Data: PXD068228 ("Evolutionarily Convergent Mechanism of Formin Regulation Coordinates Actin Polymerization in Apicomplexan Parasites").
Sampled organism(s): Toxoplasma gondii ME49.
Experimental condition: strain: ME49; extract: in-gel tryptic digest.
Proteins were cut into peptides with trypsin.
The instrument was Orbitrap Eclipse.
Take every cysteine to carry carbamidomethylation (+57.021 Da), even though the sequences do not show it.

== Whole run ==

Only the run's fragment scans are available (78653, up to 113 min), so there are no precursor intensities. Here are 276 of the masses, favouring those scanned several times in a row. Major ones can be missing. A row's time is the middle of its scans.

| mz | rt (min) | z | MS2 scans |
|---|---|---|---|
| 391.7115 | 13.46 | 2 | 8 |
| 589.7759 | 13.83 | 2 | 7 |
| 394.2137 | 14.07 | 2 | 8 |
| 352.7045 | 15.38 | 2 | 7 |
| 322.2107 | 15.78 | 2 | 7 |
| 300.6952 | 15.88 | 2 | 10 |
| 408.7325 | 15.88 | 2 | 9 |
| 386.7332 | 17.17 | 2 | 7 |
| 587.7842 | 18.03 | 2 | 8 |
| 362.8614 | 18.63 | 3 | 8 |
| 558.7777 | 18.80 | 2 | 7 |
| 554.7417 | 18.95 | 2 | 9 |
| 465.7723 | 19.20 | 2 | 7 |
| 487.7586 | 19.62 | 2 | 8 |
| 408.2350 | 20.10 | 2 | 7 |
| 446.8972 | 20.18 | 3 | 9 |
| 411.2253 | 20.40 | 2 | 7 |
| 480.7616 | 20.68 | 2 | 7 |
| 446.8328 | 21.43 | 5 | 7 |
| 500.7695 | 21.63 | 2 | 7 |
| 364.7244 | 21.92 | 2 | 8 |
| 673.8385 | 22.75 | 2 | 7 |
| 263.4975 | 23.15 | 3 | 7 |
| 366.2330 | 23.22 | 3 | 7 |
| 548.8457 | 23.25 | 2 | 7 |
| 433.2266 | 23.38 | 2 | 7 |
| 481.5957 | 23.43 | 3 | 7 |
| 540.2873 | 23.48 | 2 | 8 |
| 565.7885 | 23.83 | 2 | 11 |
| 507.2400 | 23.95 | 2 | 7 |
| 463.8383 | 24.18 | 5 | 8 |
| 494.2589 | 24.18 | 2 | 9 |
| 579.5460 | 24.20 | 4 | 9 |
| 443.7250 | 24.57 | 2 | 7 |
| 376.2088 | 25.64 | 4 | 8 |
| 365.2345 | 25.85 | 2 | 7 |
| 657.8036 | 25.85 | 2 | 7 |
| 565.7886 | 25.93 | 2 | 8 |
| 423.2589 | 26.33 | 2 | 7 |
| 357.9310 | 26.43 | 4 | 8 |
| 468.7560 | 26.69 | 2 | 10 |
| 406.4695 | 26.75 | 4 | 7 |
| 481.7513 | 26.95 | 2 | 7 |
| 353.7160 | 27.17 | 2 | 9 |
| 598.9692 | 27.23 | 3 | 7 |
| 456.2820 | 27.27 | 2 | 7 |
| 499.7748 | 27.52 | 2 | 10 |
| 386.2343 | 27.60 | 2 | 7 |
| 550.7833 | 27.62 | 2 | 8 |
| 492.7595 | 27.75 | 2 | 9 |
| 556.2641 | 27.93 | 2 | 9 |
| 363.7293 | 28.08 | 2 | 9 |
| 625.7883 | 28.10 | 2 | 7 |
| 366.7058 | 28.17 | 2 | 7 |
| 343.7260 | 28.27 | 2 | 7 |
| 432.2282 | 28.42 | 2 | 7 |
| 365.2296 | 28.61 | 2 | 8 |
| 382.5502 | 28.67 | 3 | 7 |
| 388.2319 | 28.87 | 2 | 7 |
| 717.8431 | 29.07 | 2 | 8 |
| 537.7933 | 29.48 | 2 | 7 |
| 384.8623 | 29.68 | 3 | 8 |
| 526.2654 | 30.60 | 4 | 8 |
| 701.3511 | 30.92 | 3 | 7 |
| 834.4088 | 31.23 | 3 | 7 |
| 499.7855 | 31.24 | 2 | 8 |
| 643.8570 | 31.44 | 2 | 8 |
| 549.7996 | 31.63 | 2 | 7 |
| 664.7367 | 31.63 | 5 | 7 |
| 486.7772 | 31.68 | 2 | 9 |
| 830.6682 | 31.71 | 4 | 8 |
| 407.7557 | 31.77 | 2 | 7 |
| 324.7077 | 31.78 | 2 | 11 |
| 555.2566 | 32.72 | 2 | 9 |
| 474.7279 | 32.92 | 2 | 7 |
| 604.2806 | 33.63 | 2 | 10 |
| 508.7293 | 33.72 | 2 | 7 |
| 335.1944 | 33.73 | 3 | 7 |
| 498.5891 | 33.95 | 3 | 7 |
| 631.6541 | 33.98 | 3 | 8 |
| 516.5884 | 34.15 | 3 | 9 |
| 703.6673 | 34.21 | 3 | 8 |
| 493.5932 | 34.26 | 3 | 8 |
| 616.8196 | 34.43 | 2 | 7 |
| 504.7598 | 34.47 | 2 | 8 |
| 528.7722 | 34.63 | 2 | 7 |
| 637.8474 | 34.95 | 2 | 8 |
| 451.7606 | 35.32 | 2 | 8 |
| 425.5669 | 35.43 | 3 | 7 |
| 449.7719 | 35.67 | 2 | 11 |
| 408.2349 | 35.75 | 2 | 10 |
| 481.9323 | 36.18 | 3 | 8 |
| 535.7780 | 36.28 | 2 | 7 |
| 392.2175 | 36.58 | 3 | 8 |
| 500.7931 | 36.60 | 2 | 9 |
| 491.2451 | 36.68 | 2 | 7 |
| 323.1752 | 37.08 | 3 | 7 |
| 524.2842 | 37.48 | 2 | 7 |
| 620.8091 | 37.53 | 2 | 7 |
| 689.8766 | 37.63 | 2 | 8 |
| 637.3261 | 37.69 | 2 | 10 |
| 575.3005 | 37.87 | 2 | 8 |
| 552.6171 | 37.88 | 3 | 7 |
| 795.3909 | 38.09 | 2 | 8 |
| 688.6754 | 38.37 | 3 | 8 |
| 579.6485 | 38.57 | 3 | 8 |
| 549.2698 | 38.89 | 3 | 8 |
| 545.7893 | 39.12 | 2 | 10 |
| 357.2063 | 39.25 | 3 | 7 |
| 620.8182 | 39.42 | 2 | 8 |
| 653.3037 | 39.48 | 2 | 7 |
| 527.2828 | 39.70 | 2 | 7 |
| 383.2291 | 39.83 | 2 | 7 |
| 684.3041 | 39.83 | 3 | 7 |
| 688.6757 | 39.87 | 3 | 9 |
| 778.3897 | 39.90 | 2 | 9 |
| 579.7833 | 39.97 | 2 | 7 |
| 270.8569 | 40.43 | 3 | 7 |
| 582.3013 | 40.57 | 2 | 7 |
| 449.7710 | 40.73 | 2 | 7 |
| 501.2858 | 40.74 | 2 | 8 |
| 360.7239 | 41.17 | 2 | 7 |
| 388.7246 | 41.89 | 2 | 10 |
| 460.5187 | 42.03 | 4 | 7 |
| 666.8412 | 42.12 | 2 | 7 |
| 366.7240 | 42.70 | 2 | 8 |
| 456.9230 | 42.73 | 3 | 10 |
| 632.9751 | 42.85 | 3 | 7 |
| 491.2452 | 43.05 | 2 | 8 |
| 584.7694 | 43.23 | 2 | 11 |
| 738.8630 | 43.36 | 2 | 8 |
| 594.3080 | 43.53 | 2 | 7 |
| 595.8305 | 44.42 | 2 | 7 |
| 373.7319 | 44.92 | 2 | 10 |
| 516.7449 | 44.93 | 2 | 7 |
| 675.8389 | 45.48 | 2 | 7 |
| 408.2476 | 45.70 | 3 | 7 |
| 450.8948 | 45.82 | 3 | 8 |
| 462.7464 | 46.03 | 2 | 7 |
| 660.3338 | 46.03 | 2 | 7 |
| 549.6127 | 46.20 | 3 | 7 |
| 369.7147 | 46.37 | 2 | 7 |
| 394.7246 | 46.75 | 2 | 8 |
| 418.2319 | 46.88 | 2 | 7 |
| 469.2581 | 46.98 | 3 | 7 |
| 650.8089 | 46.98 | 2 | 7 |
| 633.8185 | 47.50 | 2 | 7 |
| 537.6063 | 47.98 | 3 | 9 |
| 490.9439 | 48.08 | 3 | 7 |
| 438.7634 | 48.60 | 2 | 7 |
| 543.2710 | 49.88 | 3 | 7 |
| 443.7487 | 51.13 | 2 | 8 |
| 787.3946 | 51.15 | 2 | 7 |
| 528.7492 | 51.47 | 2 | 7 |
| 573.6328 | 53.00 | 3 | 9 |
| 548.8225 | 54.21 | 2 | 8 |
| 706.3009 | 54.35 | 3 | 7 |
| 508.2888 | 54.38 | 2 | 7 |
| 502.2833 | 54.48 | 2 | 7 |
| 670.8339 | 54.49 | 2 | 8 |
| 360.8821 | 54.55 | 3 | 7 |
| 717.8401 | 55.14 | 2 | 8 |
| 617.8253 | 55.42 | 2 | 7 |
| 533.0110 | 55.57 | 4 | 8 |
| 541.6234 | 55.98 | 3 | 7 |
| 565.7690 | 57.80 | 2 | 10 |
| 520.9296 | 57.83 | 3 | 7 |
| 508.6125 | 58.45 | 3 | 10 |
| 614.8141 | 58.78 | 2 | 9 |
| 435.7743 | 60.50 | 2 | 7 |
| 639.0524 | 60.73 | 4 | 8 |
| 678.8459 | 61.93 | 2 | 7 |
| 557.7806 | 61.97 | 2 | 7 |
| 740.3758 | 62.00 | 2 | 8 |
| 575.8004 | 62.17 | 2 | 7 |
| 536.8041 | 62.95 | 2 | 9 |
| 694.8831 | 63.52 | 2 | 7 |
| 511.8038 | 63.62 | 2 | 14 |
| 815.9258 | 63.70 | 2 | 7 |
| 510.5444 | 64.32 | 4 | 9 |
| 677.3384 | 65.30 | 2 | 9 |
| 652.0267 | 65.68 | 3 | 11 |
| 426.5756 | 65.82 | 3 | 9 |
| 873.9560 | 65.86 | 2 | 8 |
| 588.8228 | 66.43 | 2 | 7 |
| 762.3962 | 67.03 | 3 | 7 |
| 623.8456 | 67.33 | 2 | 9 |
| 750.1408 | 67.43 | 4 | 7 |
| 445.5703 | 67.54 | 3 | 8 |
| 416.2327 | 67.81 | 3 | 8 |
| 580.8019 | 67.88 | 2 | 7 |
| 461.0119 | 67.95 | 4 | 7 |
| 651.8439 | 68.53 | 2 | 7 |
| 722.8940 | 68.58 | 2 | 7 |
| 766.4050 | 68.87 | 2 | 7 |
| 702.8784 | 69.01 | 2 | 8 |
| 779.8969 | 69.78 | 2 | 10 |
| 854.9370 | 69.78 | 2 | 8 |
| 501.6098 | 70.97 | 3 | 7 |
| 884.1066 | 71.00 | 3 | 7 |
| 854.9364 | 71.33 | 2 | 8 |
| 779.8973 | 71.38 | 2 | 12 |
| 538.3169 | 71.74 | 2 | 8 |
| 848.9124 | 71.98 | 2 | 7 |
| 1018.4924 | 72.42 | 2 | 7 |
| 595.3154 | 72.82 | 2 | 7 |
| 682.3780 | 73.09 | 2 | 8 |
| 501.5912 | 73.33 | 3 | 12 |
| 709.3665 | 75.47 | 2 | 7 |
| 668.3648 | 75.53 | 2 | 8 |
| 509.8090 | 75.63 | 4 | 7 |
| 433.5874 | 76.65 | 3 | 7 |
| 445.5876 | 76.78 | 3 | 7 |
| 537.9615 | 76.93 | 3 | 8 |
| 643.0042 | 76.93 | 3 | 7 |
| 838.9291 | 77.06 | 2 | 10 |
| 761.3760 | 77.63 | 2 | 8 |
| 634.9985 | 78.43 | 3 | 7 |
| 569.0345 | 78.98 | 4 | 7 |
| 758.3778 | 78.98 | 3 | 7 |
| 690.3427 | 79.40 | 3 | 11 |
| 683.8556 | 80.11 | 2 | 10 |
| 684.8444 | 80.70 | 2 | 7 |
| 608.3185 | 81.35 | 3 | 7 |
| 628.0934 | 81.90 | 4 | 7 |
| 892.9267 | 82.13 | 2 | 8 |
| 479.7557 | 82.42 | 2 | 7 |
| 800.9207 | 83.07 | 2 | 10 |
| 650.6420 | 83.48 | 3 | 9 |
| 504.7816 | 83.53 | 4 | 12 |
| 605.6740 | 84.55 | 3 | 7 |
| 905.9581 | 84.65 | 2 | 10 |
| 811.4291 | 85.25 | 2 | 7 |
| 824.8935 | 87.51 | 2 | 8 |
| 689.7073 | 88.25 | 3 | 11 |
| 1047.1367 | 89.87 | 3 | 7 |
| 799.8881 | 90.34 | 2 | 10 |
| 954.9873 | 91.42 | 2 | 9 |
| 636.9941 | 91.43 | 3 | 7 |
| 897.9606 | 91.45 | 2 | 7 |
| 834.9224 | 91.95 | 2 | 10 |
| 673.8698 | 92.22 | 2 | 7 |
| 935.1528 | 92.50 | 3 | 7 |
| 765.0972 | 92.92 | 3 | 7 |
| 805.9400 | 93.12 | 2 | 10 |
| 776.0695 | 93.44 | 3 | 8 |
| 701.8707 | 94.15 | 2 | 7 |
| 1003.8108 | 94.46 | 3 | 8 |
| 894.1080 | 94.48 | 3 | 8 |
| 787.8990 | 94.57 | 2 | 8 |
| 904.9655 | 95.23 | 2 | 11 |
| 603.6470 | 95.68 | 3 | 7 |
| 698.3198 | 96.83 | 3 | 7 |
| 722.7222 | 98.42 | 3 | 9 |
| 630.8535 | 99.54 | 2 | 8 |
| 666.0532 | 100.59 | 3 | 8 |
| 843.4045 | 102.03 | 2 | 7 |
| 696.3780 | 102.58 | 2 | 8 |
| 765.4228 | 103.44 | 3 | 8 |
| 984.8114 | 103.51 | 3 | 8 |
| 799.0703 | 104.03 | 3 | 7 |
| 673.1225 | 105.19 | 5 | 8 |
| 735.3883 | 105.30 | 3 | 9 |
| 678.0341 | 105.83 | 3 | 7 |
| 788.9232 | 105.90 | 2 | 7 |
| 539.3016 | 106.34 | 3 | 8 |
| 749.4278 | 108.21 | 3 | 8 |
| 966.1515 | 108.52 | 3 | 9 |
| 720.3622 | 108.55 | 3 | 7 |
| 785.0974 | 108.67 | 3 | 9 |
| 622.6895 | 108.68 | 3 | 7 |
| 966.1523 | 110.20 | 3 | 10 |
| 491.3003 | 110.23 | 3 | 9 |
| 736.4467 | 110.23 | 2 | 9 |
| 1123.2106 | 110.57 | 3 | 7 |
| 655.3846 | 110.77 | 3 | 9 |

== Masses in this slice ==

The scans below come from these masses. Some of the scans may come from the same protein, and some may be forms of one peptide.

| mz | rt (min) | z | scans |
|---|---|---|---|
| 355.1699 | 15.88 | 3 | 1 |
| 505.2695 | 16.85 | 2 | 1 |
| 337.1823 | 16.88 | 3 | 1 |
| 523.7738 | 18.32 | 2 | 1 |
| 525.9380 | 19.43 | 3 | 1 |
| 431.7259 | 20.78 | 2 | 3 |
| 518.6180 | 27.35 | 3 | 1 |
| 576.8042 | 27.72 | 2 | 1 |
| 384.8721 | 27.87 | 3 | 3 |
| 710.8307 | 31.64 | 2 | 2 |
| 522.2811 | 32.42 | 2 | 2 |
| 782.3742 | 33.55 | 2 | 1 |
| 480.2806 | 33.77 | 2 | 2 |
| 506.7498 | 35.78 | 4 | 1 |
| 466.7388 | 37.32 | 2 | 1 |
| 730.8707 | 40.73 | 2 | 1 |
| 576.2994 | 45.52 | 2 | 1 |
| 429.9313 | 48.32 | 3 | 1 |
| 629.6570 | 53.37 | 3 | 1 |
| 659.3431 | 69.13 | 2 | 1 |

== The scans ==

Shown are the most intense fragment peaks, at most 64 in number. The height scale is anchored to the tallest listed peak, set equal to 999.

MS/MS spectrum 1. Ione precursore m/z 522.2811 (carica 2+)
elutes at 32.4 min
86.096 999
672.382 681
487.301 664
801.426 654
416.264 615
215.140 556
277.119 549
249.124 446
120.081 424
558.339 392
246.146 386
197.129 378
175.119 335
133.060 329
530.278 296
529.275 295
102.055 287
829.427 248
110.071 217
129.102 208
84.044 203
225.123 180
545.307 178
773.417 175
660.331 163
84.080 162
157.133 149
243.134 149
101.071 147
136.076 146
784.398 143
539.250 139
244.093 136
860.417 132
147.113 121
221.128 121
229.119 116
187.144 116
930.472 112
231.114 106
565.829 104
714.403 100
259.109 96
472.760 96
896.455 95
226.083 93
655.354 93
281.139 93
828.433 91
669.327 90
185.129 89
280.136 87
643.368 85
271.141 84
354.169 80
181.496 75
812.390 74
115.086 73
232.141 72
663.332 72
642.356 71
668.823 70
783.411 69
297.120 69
Matched peaks: imm E-H2O = 84.04, imm L/I = 86.10, a1 = 102.06, internal-AL-CO = 157.13, y1 = 175.12, internal-AL = 185.13, a2 = 215.14, b2-H2O = 225.12, internal-EN-H2O = 226.08, b2 = 243.13, internal-EN = 244.09, internal-AAGA = 271.14, b3-H2O = 354.17, y4 = 416.26, y5 = 487.30, b5-H2O = 539.25, y6 = 558.34, y7-NH3 = 655.35, y7 = 672.38, y8-H2O = 783.41, y8-NH3 = 784.40, y8 = 801.43
Putative peptide: ELENAAGALR
Confidence in the match: 90%

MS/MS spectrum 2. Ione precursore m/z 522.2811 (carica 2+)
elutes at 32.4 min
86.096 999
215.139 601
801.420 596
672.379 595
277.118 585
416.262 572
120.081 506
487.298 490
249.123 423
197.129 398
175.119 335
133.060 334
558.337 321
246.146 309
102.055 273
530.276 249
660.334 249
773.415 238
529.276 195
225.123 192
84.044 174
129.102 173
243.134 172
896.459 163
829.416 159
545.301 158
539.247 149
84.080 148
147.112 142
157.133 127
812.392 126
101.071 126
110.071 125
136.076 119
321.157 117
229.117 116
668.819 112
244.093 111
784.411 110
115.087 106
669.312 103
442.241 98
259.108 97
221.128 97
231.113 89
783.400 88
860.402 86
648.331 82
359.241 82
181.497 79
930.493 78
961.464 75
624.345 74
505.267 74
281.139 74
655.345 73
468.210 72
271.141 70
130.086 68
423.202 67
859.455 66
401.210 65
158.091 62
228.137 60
The same precursor as scan 1 and at about the same time. Recurring here: that scan's b2, y1, y4, y5, y6, y7 and y8.
Matched peaks: imm E-H2O = 84.04, imm L/I = 86.10, a1 = 102.06, y1-NH3 = 158.09, y1 = 175.12, a2 = 215.14, b2-H2O = 225.12, b2 = 243.13, internal-EN = 244.09, internal-AAGA = 271.14, y3 = 359.24, y8^2+ = 401.21, y4 = 416.26, b4-H2O = 468.21, y5 = 487.30, b5-H2O = 539.25, y6 = 558.34, y7 = 672.38, y8 = 801.42
Putative peptide: ELENAAGALR
Confidence in the match: 90%

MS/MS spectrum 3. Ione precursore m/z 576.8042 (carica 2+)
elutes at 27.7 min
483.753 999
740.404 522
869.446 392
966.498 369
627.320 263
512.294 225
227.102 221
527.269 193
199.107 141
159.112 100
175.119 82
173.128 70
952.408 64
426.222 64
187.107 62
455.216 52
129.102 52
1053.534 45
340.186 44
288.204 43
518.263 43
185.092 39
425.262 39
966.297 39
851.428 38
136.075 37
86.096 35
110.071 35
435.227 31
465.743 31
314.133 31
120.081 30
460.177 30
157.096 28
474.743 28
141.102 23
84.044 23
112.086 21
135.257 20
Matched peaks: imm E-H2O = 84.04, imm L/I = 86.10, imm H = 110.07, imm R-NH3 = 112.09, internal-SP-CO = 157.10, a2 = 159.11, y1 = 175.12, internal-SP = 185.09, b2 = 187.11, internal-PE-CO = 199.11, internal-PE = 227.10, y2 = 288.20, internal-SPE = 314.13, internal-PEL = 340.19, y3 = 425.26, y7-H2O^2+ = 426.22, y7^2+ = 435.23, internal-PELD = 455.22, y8-H2O^2+ = 474.74, y8^2+ = 483.75, y4 = 512.29, y9-H2O^2+ = 518.26, y9^2+ = 527.27, y5 = 627.32, y6 = 740.40, y7 = 869.45, y8 = 966.50, y9 = 1053.53
Putative peptide: VSPELDSHLR
Confidence in the match: 99%

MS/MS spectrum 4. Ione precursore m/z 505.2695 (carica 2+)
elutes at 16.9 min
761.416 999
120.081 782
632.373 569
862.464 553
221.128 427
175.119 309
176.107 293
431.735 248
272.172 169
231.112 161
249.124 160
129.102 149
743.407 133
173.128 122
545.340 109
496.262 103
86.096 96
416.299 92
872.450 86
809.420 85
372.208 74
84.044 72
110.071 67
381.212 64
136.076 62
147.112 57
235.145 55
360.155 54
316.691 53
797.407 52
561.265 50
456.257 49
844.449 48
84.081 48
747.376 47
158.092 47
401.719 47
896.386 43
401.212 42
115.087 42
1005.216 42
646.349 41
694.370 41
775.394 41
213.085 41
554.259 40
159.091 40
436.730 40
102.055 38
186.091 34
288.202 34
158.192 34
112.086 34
Matched peaks: imm E-H2O = 84.04, imm K-NH3 = 84.08, imm L/I = 86.10, imm E = 102.06, imm R-NH3 = 112.09, imm F = 120.08, y1-NH3 = 158.09, y1 = 175.12, a2 = 221.13, b2-H2O = 231.11, b2 = 249.12, y5^2+ = 316.69, b3-H2O = 360.16, y6-H2O^2+ = 372.21, y6^2+ = 381.21, y3 = 416.30, y7^2+ = 431.74, p-H2O^2+ = 496.26, y4 = 545.34, y5 = 632.37, y6-H2O = 743.41, y6 = 761.42, y7-H2O = 844.45, y7 = 862.46
Putative peptide: FTESELKR
Confidence in the match: 99%

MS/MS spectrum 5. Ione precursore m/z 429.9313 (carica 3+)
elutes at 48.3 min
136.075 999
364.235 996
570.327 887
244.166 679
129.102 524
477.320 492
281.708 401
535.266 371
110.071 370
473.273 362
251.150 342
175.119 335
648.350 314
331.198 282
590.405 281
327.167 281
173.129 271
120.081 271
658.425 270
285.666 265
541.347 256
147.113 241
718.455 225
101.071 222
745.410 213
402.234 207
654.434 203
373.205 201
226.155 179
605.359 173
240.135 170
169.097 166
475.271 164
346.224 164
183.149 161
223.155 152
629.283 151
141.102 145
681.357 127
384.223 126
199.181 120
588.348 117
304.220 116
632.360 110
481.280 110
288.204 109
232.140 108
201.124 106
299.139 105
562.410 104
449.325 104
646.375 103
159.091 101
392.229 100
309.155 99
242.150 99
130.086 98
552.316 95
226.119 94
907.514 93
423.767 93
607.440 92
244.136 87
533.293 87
Matched peaks: imm Q = 101.07, imm H = 110.07, y1-H2O = 129.10, y1-NH3 = 130.09, internal-PA-CO = 141.10, y1 = 147.11, internal-PA = 169.10, a2 = 199.18, internal-LH-CO = 223.16, internal-QP = 226.12, y2-H2O = 226.16, internal-PAA = 240.14, internal-LQ = 242.15, y2 = 244.17, internal-LH = 251.15, y6^2+ = 285.67, internal-PAAS = 327.17, y3 = 331.20, b3-H2O = 346.22, b3 = 364.24, y4-H2O = 384.22, y4 = 402.23, a4 = 449.33, y5 = 473.27, b4 = 477.32, y6-H2O = 552.32, a5 = 562.41, y6 = 570.33, b5 = 590.41, y7-NH3 = 681.36, b6 = 718.46, y9-NH3 = 907.51
Putative peptide: LLHLLQPAASPK
Confidence in the match: 99%

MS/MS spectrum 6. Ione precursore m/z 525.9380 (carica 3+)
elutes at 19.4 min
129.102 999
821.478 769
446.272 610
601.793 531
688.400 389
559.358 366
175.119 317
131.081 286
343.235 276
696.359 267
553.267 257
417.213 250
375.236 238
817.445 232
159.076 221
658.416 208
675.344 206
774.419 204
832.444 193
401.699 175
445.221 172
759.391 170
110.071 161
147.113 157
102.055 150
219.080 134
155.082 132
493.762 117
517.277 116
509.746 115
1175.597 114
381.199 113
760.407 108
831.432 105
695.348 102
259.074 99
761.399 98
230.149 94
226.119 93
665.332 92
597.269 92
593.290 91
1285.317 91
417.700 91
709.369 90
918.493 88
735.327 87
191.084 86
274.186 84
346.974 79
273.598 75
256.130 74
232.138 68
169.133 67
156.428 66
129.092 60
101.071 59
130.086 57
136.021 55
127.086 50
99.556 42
Matched peaks: imm Q = 101.07, imm E = 102.06, a2 = 131.08, b2 = 159.08, y1 = 175.12, y2 = 274.19, y3 = 375.24, y4 = 446.27, y5 = 559.36, y6 = 688.40, y12^2+ = 709.37, y7 = 817.45, y8 = 918.49, y10 = 1175.60
Putative peptide: SANKEQTEELATVR
Confidence in the match: 99%

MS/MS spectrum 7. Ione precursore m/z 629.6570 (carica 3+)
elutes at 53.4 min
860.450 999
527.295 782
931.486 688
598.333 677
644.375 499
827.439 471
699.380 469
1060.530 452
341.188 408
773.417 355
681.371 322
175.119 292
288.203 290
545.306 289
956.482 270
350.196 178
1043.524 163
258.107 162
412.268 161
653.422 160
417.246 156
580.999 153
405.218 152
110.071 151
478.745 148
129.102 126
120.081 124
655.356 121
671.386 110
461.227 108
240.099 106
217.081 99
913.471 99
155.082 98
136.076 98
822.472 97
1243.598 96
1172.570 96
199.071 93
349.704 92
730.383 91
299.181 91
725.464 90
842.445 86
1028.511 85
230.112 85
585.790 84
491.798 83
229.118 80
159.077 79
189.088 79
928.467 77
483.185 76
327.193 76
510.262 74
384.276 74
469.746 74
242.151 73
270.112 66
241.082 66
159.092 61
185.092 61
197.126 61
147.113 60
Matched peaks: internal-AS = 159.08, y1 = 175.12, internal-SE-CO = 189.09, internal-SE-H2O = 199.07, internal-SE = 217.08, internal-LD = 229.12, internal-TQ = 230.11, internal-QE-H2O = 240.10, internal-QE = 258.11, y2 = 288.20, b3 = 299.18, b7-H2O^2+ = 341.19, b7^2+ = 350.20, b8-H2O^2+ = 405.22, b4 = 412.27, y3 = 417.25, b9^2+ = 478.75, b5 = 527.30, y4 = 545.31, y10-H2O^2+ = 585.79, b6 = 598.33, y5 = 644.38, a7 = 671.39, b7-H2O = 681.37, b7 = 699.38, y6 = 773.42, b8 = 827.44, y7-H2O = 842.45, y7 = 860.45, y8-H2O = 913.47, y8 = 931.49, b9 = 956.48, y9 = 1060.53, b12 = 1243.60
Putative peptide: RAALDATQEASEVQELR
Confidence in the match: 99%

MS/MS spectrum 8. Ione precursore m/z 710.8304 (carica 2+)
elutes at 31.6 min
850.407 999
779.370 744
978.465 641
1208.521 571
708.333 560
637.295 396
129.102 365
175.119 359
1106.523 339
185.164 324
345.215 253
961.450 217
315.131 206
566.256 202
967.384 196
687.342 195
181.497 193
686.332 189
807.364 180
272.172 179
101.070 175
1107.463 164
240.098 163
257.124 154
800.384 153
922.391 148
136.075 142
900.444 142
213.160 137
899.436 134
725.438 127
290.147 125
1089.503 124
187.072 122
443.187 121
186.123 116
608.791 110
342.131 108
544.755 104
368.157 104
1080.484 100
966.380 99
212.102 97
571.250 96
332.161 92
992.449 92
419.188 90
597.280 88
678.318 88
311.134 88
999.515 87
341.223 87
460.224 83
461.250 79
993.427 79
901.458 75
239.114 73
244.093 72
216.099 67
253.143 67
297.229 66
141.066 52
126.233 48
Matched peaks: imm Q = 101.07, y1 = 175.12, b2 = 187.07, internal-DQ-CO = 216.10, internal-DQ = 244.09, internal-QQ = 257.12, y2 = 290.15, b3 = 315.13, y3 = 419.19, b4 = 443.19, y10-H2O^2+ = 544.76, y4 = 566.26, b5 = 571.25, y11-H2O^2+ = 608.79, y5 = 637.30, y6 = 708.33, y7 = 779.37, y8 = 850.41, y9 = 978.47, y10-NH3 = 1089.50, y10 = 1106.52
Putative peptide: ADQQQAAAAFEDR
Confidence in the match: 90%

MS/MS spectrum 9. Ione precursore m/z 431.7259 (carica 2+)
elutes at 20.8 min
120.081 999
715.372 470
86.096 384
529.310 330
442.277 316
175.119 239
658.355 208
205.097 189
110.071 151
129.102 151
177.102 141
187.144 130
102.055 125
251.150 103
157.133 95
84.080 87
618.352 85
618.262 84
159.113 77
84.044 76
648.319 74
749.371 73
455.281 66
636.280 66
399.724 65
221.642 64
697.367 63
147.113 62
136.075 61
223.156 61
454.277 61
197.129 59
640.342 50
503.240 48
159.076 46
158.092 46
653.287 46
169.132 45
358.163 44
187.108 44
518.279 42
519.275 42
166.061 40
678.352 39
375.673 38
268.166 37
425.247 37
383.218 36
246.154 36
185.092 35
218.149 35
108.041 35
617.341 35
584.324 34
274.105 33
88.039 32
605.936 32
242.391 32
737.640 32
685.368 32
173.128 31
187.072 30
Matched peaks: imm E-H2O = 84.04, imm E = 102.06, imm F = 120.08, y1-NH3 = 158.09, internal-GE-CO = 159.08, internal-PV-CO = 169.13, y1 = 175.12, a2 = 177.10, internal-SP = 185.09, internal-GE = 187.07, internal-PV = 197.13, b2 = 205.10, y4^2+ = 221.64, y2 = 246.15, internal-PVA = 268.17, internal-GES = 274.11, y4-NH3 = 425.25, y4 = 442.28, y5 = 529.31, y6-H2O = 640.34, y6 = 658.36, y7-H2O = 697.37, y7 = 715.37
Putative peptide: FGESPVAR
Confidence in the match: 99%

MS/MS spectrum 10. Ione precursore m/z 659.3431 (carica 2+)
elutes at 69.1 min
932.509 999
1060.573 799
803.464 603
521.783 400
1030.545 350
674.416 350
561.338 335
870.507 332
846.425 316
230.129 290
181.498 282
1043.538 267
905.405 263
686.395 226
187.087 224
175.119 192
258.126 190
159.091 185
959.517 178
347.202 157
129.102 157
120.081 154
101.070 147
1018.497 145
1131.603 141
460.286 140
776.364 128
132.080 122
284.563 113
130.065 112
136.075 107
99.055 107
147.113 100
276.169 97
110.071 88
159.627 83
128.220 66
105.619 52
Matched peaks: imm Q = 101.07, imm W = 159.09, y1 = 175.12, a2 = 230.13, b2 = 258.13, y2 = 276.17, y3 = 347.20, y4 = 460.29, y9-H2O^2+ = 521.78, y5 = 561.34, y6 = 674.42, y7 = 803.46, y8 = 932.51, y9-NH3 = 1043.54, y9 = 1060.57
Putative peptide: AWQEELTLATR
Confidence in the match: 98%

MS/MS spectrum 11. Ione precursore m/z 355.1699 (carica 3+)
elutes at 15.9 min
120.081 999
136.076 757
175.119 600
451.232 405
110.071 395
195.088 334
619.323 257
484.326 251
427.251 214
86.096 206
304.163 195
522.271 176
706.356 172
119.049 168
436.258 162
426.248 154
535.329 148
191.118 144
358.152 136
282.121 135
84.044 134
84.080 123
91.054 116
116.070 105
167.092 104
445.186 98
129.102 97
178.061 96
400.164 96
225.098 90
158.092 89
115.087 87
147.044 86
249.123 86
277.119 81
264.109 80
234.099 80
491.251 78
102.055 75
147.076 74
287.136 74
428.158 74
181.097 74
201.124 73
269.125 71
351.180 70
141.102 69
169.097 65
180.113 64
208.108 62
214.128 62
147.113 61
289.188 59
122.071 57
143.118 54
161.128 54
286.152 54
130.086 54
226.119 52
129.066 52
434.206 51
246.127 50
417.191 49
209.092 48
Matched peaks: imm E-H2O = 84.04, imm E = 102.06, imm H = 110.07, imm F = 120.08, imm Y = 136.08, internal-PA-CO = 141.10, y1-NH3 = 158.09, internal-GH-CO = 167.09, internal-PA = 169.10, y1 = 175.12, internal-GH = 195.09, internal-HS = 225.10, y3^2+ = 226.12, internal-FE-CO = 249.12, internal-GHS-H2O = 264.11, internal-FE = 277.12, internal-GHS = 282.12, y2-H2O = 286.15, y2-NH3 = 287.14, y2 = 304.16, b3 = 358.15, a4 = 417.19, y3-NH3 = 434.21, b4 = 445.19, y3 = 451.23, y4 = 522.27, y5 = 619.32, y6 = 706.36
Putative peptide: YGHSPAFER
Confidence in the match: 99%

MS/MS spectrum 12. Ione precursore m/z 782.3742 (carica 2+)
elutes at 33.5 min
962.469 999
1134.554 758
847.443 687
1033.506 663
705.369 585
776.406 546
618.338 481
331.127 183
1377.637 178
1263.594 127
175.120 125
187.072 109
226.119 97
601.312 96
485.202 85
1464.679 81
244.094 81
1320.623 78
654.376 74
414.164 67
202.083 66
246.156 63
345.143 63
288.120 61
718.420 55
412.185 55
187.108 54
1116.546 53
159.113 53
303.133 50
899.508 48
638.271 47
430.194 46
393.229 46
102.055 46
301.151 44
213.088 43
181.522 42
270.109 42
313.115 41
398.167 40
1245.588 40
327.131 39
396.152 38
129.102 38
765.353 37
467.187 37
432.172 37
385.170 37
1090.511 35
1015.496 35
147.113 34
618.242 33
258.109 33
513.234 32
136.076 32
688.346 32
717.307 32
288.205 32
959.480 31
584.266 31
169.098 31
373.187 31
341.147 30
Matched peaks: imm E = 102.06, a2 = 159.11, b2-H2O = 169.10, y1 = 175.12, internal-GE = 187.07, b2 = 187.11, internal-SGG = 202.08, b3-H2O = 226.12, internal-GGE = 244.09, y2 = 246.16, internal-ADA = 258.11, internal-GET-H2O = 270.11, internal-GET = 288.12, b4 = 301.15, internal-SGGE = 331.13, internal-GGET = 345.14, internal-PQF = 373.19, y3 = 393.23, b5-H2O = 412.19, b5 = 430.19, b6-H2O = 513.23, b7-H2O = 584.27, y5-NH3 = 601.31, y5 = 618.34, y6-NH3 = 688.35, y6 = 705.37, b8 = 717.31, y7 = 776.41, y8 = 847.44, y9 = 962.47, y10-H2O = 1015.50, y10 = 1033.51, y11-H2O = 1116.55, y11 = 1134.55, y12-H2O = 1245.59, y12 = 1263.59, y13 = 1320.62, y14 = 1377.64, y15 = 1464.68
Putative peptide: VSGGETADAASPQFAR
Confidence in the match: 99%

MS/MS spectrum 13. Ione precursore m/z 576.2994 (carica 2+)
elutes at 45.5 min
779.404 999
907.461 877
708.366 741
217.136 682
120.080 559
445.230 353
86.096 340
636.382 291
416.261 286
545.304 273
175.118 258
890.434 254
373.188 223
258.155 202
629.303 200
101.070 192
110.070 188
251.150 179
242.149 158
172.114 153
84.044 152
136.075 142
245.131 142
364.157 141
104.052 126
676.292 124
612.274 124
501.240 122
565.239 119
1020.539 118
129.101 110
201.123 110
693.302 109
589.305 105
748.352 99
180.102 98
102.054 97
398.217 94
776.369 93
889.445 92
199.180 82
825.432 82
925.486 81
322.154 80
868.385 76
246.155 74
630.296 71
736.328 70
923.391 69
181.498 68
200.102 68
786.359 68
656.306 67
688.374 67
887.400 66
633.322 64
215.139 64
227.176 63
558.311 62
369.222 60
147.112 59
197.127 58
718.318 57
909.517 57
Matched peaks: imm E-H2O = 84.04, imm L/I = 86.10, imm Q = 101.07, imm E = 102.05, imm M = 104.05, imm Y = 136.08, y1 = 175.12, internal-QA = 200.10, a2 = 217.14, internal-LQ = 242.15, b2 = 245.13, y2 = 246.16, b3 = 373.19, y4 = 416.26, y8-H2O^2+ = 445.23, y5 = 545.30, y6 = 708.37, b6-H2O = 718.32, b6 = 736.33, y7 = 779.40, y8-H2O = 889.45, y8-NH3 = 890.43, y8 = 907.46, y9 = 1020.54
Putative peptide: MLQAYEAVAR
Confidence in the match: 99%

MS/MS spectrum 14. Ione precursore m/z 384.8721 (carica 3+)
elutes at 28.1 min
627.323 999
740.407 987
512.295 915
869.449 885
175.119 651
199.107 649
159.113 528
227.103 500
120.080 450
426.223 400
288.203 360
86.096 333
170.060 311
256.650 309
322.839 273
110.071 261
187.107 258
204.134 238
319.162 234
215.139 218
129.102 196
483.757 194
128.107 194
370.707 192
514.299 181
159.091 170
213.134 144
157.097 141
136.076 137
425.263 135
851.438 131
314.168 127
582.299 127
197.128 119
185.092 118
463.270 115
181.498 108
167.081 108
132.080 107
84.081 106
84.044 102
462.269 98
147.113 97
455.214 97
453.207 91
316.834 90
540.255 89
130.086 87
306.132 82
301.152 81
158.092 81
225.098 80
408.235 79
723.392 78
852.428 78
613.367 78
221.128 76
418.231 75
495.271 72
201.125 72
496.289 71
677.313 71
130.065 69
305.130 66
Same neutral mass as scan 3, at another charge and at about the same time. The peaks in common include that scan's y1, y2, y3, y4, y5, y6, y7 and y8^2+.
Matched peaks: imm E-H2O = 84.04, imm L/I = 86.10, imm H = 110.07, internal-SP-CO = 157.10, y1-NH3 = 158.09, a2 = 159.11, internal-SP-H2O = 167.08, y1 = 175.12, internal-SP = 185.09, b2 = 187.11, internal-PE-CO = 199.11, y3^2+ = 213.13, internal-SH = 225.10, internal-PE = 227.10, y4^2+ = 256.65, y2 = 288.20, y5^2+ = 314.17, y8^3+ = 322.84, y6^2+ = 370.71, y3-NH3 = 408.24, y3 = 425.26, y7-H2O^2+ = 426.22, internal-LDSH = 453.21, internal-PELD = 455.21, y8^2+ = 483.76, y4-NH3 = 495.27, y4 = 512.30, y5 = 627.32, y6 = 740.41, y7-H2O = 851.44, y7-NH3 = 852.43, y7 = 869.45
Putative peptide: VSPELDSHLR
Confidence in the match: 99%

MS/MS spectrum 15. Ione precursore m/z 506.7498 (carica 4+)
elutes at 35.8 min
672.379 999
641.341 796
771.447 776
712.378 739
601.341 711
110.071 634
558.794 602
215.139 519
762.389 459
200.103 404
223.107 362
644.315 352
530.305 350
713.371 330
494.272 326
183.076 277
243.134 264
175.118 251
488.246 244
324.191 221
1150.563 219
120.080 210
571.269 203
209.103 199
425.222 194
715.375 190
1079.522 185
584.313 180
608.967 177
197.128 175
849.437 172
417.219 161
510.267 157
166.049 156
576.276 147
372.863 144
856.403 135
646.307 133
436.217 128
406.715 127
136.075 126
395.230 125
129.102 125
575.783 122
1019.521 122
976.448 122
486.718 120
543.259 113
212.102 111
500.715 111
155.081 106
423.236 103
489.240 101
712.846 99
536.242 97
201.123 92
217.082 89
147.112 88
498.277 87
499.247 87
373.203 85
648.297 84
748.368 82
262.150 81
Matched peaks: imm H = 110.07, imm F = 120.08, y1 = 175.12, b2-NH3 = 183.08, b2 = 200.10, y3 = 423.24, y7^2+ = 425.22, y4 = 494.27, y13^3+ = 499.25, y15^3+ = 571.27, y10^2+ = 575.78, y16^3+ = 608.97, y5 = 641.34, y11^2+ = 644.32, b12-NH3^2+ = 648.30, y6 = 712.38, y12^2+ = 712.85, y13^2+ = 748.37, y7 = 849.44, y15^2+ = 856.40, y9 = 1079.52, y10 = 1150.56
Putative peptide: AQLSEAHHATEHAFATFR
Confidence in the match: 99%
Looks chimeric with: EIVAALQNR [z=2] - b2 = 243.13, y3 = 417.22, y4 = 530.31, y5 = 601.34, y6 = 672.38, y7 = 771.45

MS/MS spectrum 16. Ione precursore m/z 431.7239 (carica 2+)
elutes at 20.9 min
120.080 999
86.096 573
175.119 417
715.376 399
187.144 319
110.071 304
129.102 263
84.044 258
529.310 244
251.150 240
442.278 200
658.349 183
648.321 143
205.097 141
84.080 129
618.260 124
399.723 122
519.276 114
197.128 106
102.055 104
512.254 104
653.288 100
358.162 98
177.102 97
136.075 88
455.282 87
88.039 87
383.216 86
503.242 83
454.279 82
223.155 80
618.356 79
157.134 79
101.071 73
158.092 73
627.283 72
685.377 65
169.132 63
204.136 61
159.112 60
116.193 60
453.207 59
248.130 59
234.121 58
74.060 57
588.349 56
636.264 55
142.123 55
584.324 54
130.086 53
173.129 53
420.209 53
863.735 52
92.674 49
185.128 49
Same precursor as scan 9 and at about the same time. Shared peaks include scan 9's b2, y1, y4, y5, y6 and y7.
Matched peaks: imm E-H2O = 84.04, imm E = 102.06, imm F = 120.08, y1-NH3 = 158.09, y1 = 175.12, a2 = 177.10, b2 = 205.10, y4 = 442.28, y5 = 529.31, y6 = 658.35, y7 = 715.38
Putative peptide: FGESPVAR
Confidence in the match: 99%

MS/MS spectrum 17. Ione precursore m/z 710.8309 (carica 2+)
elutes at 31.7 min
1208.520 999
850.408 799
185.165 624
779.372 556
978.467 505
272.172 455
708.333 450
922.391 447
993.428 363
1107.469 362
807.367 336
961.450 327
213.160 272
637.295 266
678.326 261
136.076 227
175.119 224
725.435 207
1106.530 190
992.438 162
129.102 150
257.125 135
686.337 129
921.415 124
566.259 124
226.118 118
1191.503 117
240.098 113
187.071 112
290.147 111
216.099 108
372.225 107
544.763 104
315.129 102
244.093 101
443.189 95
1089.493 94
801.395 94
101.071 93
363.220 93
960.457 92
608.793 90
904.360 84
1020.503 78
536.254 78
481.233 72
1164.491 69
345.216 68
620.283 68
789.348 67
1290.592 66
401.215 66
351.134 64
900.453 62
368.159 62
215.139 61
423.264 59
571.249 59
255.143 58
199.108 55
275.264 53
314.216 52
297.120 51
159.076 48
The same precursor as scan 8 and at about the same time. The peaks in common include that scan's y2, y4, y5, y6, y7, y8, y9 and y10.
Matched peaks: imm Q = 101.07, a2 = 159.08, y1 = 175.12, b2 = 187.07, y2 = 290.15, b3-H2O = 297.12, b3 = 315.13, b4 = 443.19, y10-H2O^2+ = 544.76, y4 = 566.26, b5 = 571.25, y11-H2O^2+ = 608.79, y5 = 637.30, y6 = 708.33, y7 = 779.37, y8 = 850.41, y9-H2O = 960.46, y9-NH3 = 961.45, y9 = 978.47, y10-NH3 = 1089.49, y10 = 1106.53
Putative peptide: ADQQQAAAAFEDR
Confidence in the match: 90%

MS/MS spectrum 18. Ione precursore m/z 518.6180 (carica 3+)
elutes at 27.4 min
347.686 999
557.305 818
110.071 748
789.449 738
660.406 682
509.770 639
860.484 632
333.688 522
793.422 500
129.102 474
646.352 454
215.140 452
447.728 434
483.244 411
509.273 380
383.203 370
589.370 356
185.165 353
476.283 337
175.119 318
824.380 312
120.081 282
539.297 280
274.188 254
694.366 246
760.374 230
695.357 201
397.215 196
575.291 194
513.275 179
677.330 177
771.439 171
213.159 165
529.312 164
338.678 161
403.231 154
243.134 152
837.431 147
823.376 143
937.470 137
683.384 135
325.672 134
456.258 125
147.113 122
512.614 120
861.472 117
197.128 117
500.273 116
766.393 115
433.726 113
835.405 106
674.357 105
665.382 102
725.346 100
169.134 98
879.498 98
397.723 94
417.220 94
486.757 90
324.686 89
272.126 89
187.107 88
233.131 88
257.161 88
Matched peaks: imm H = 110.07, b2-NH3^2+ = 120.08, y1 = 175.12, internal-LT-H2O = 197.13, internal-LT = 215.14, internal-AEA = 272.13, b6-H2O^2+ = 338.68, b6^2+ = 347.69, b7^2+ = 383.20, b8^2+ = 447.73, b4 = 456.26, y4 = 476.28, b9^2+ = 483.24, p-H2O^3+ = 512.61, a5 = 529.31, b5-H2O = 539.30, b5 = 557.31, y5 = 589.37, y6 = 660.41, b6 = 694.37, y7-H2O = 771.44, y7 = 789.45, y8 = 860.48
Putative peptide: RVEATHAEALTSLR
Confidence in the match: 99%
Looks chimeric with: GSIRPATPVVSAGQGR [z=3] - y4 = 417.22, y6 = 575.29, y7 = 674.36, b7 = 683.38

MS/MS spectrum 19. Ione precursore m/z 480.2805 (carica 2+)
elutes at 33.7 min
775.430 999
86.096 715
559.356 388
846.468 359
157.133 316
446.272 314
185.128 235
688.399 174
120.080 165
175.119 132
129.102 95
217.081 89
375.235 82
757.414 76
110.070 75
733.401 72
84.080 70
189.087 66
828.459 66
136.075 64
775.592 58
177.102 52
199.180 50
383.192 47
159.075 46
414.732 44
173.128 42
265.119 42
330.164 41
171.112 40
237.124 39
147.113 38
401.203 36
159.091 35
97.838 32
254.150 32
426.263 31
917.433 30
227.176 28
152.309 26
Matched peaks: imm L/I = 86.10, a2 = 157.13, internal-AS = 159.08, y1 = 175.12, b2 = 185.13, internal-SE-CO = 189.09, internal-SE = 217.08, b3-H2O = 254.15, internal-SEL = 330.16, y3 = 375.24, b4-H2O = 383.19, b4 = 401.20, y8-H2O^2+ = 414.73, y4 = 446.27, y5 = 559.36, y6 = 688.40, y7-H2O = 757.41, y7 = 775.43, y8-H2O = 828.46, y8 = 846.47
Putative peptide: LASELATVR
Confidence in the match: 99%

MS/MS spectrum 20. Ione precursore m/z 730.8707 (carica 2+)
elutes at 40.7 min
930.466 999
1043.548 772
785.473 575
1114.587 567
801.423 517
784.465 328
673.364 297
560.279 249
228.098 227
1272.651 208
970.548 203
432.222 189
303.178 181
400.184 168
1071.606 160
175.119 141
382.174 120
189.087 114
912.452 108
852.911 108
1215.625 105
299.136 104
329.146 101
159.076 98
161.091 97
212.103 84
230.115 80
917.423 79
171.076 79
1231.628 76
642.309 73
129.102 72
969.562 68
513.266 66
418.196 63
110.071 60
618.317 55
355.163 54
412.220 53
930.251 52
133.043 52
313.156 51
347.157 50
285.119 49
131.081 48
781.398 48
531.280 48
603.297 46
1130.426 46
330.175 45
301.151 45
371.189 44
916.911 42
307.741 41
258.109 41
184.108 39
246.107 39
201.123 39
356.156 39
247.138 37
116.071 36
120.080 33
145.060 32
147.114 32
Matched peaks: internal-GT-CO = 131.08, internal-SG = 145.06, internal-GT = 159.08, a2 = 161.09, b2-H2O = 171.08, y1 = 175.12, b2 = 189.09, internal-GTA-H2O = 212.10, b3-H2O = 228.10, internal-GTA = 230.12, b3 = 246.11, internal-EQ = 258.11, y2 = 303.18, b4-H2O = 329.15, b4 = 347.16, b5-H2O = 400.18, b5 = 418.20, y3 = 432.22, b6-H2O = 513.27, b6 = 531.28, y4 = 560.28, b7-H2O = 642.31, y5 = 673.36, y6 = 801.42, y7-H2O = 912.45, y7 = 930.47, y8 = 1043.55, y9 = 1114.59, y10 = 1215.63, y11 = 1272.65
Putative peptide: TSGTALEQLQEQR
Confidence in the match: 99%

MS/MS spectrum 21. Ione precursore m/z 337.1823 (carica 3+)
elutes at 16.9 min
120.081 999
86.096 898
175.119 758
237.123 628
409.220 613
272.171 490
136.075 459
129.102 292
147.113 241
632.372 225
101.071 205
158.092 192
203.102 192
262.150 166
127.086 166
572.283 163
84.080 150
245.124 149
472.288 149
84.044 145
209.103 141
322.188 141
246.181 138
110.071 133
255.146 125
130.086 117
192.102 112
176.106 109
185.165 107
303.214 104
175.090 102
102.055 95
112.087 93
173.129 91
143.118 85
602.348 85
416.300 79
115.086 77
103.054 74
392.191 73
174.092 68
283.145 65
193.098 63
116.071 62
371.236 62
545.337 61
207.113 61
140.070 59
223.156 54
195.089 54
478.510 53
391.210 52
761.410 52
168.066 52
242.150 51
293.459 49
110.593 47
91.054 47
Same neutral mass as scan 4, in a different charge state and at about the same time. Shared peaks include scan 4's y1, y3, y4, y5 and y6.
Matched peaks: imm E-H2O = 84.04, imm K-NH3 = 84.08, imm L/I = 86.10, imm E = 102.06, imm R-NH3 = 112.09, imm F = 120.08, y1-NH3 = 158.09, y1 = 175.12, y2 = 303.21, y3 = 416.30, y4 = 545.34, y5 = 632.37, y6 = 761.41
Putative peptide: FTESELKR
Confidence in the match: 99%

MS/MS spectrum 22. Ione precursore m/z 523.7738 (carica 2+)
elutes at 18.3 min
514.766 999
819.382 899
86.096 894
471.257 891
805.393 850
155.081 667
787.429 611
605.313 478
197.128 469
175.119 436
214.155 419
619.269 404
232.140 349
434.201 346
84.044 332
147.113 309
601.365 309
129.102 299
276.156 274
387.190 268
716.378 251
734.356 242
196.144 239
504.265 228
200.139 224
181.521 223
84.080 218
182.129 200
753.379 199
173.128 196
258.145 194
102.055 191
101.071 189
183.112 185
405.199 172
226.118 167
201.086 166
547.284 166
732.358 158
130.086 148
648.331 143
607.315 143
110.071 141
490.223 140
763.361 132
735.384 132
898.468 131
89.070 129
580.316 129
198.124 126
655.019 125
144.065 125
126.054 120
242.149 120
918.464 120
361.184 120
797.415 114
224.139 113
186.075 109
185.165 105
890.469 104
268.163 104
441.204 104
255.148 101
Matched peaks: imm E-H2O = 84.04, imm K-NH3 = 84.08, imm L/I = 86.10, a1 = 101.07, imm E = 102.06, y1-H2O = 129.10, y1-NH3 = 130.09, y1 = 147.11, a2 = 214.16, b2-H2O = 224.14, b2 = 242.15, y2-H2O = 258.15, y2 = 276.16, y3-H2O = 387.19, y3 = 405.20, y4 = 504.27, p-H2O^2+ = 514.77, y5 = 605.31, y6 = 734.36, b7-H2O = 753.38, y7 = 805.39
Putative peptide: QLAETVEEK
Confidence in the match: 99%

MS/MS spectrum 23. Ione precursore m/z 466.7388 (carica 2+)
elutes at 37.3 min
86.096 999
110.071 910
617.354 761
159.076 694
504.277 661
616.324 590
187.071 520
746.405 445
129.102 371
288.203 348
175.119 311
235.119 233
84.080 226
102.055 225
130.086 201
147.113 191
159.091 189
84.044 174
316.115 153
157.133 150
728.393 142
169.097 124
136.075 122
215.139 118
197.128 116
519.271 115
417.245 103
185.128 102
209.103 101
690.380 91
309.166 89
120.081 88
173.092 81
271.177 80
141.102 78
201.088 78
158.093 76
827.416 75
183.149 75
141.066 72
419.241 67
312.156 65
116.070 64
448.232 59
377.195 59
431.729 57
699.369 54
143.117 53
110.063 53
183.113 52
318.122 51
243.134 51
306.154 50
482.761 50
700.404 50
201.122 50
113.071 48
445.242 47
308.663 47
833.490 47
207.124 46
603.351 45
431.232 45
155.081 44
Matched peaks: imm E-H2O = 84.04, imm L/I = 86.10, imm E = 102.06, y1-NH3 = 158.09, a2 = 159.08, internal-AE-CO = 173.09, y1 = 175.12, internal-LS-H2O = 183.11, b2 = 187.07, internal-AE = 201.09, internal-LS = 201.12, internal-EL-CO = 215.14, internal-EL = 243.13, y2-NH3 = 271.18, y2 = 288.20, b3 = 316.12, y3 = 417.25, y4 = 504.28, y6-H2O = 728.39, y6 = 746.41
Putative peptide: DAELSELR
Confidence in the match: 99%

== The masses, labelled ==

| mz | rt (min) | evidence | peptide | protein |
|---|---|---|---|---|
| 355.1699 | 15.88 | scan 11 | YGHSPAFER | lipoate--protein ligase (S8EYM8) |
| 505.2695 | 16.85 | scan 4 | FTESELKR | lipoate--protein ligase (S8EYM8) |
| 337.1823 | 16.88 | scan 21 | FTESELKR | lipoate--protein ligase (S8EYM8) |
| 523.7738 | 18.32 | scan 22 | QLAETVEEK | Surface antigen repeat-containing protein (S8GRL1) |
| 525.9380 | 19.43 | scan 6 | SANKEQTEELATVR | Surface antigen repeat-containing protein (S8GRL1) |
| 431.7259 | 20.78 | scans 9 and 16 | FGESPVAR | Surface antigen repeat-containing protein (S8GRL1) |
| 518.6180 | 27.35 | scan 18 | RVEATHAEALTSLR | Surface antigen repeat-containing protein (S8GRL1) |
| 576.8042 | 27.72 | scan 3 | VSPELDSHLR | lipoate--protein ligase (S8EYM8) |
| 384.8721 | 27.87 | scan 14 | VSPELDSHLR | lipoate--protein ligase (S8EYM8) |
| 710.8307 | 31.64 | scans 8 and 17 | ADQQQAAAAFEDR | Surface antigen repeat-containing protein (S8GRL1) |
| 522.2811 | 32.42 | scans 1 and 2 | ELENAAGALR | Surface antigen repeat-containing protein (S8GRL1) |
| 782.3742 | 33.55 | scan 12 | VSGGETADAASPQFAR | Surface antigen repeat-containing protein (S8GRL1) |
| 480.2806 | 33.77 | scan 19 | LASELATVR | Surface antigen repeat-containing protein (S8GRL1) |
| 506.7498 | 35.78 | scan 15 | AQLSEAHHATEHAFATFR | Surface antigen repeat-containing protein (S8GRL1) |
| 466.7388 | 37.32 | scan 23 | DAELSELR | Surface antigen repeat-containing protein (S8GRL1) |
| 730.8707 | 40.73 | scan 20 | TSGTALEQLQEQR | Surface antigen repeat-containing protein (S8GRL1) |
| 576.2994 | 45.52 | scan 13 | MLQAYEAVAR | Surface antigen repeat-containing protein (S8GRL1) |
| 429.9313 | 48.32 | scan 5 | LLHLLQPAASPK | Surface antigen repeat-containing protein (S8GRL1) |
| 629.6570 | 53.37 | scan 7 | RAALDATQEASEVQELR | Surface antigen repeat-containing protein (S8GRL1) |
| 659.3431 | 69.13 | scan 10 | AWQEELTLATR | Surface antigen repeat-containing protein (S8GRL1) |

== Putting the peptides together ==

- Scans 1, 2, 5, 6, 7, 8, 9, 10, 12, 13, 15, 16, 17, 18, 19, 20, 22 and 23: 15 peptides of Surface antigen repeat-containing protein (TGME49_213392, S8GRL1). These scans cover residues 448-463, 750-757, 932-944, 981-992, 1244-1253, 1385-1402, 1479-1491, 1509-1522, 1562-1572, 1633-1641, 1644-1652, 1891-1900, 1928-1944 and 1951-1972 of its 2315 residues.
- Scans 3, 4, 11, 14 and 21: 3 peptides of lipoate--protein ligase (TGME49_271820, S8EYM8). These scans cover residues 381-389, 438-445 and 455-464 of its 476 residues.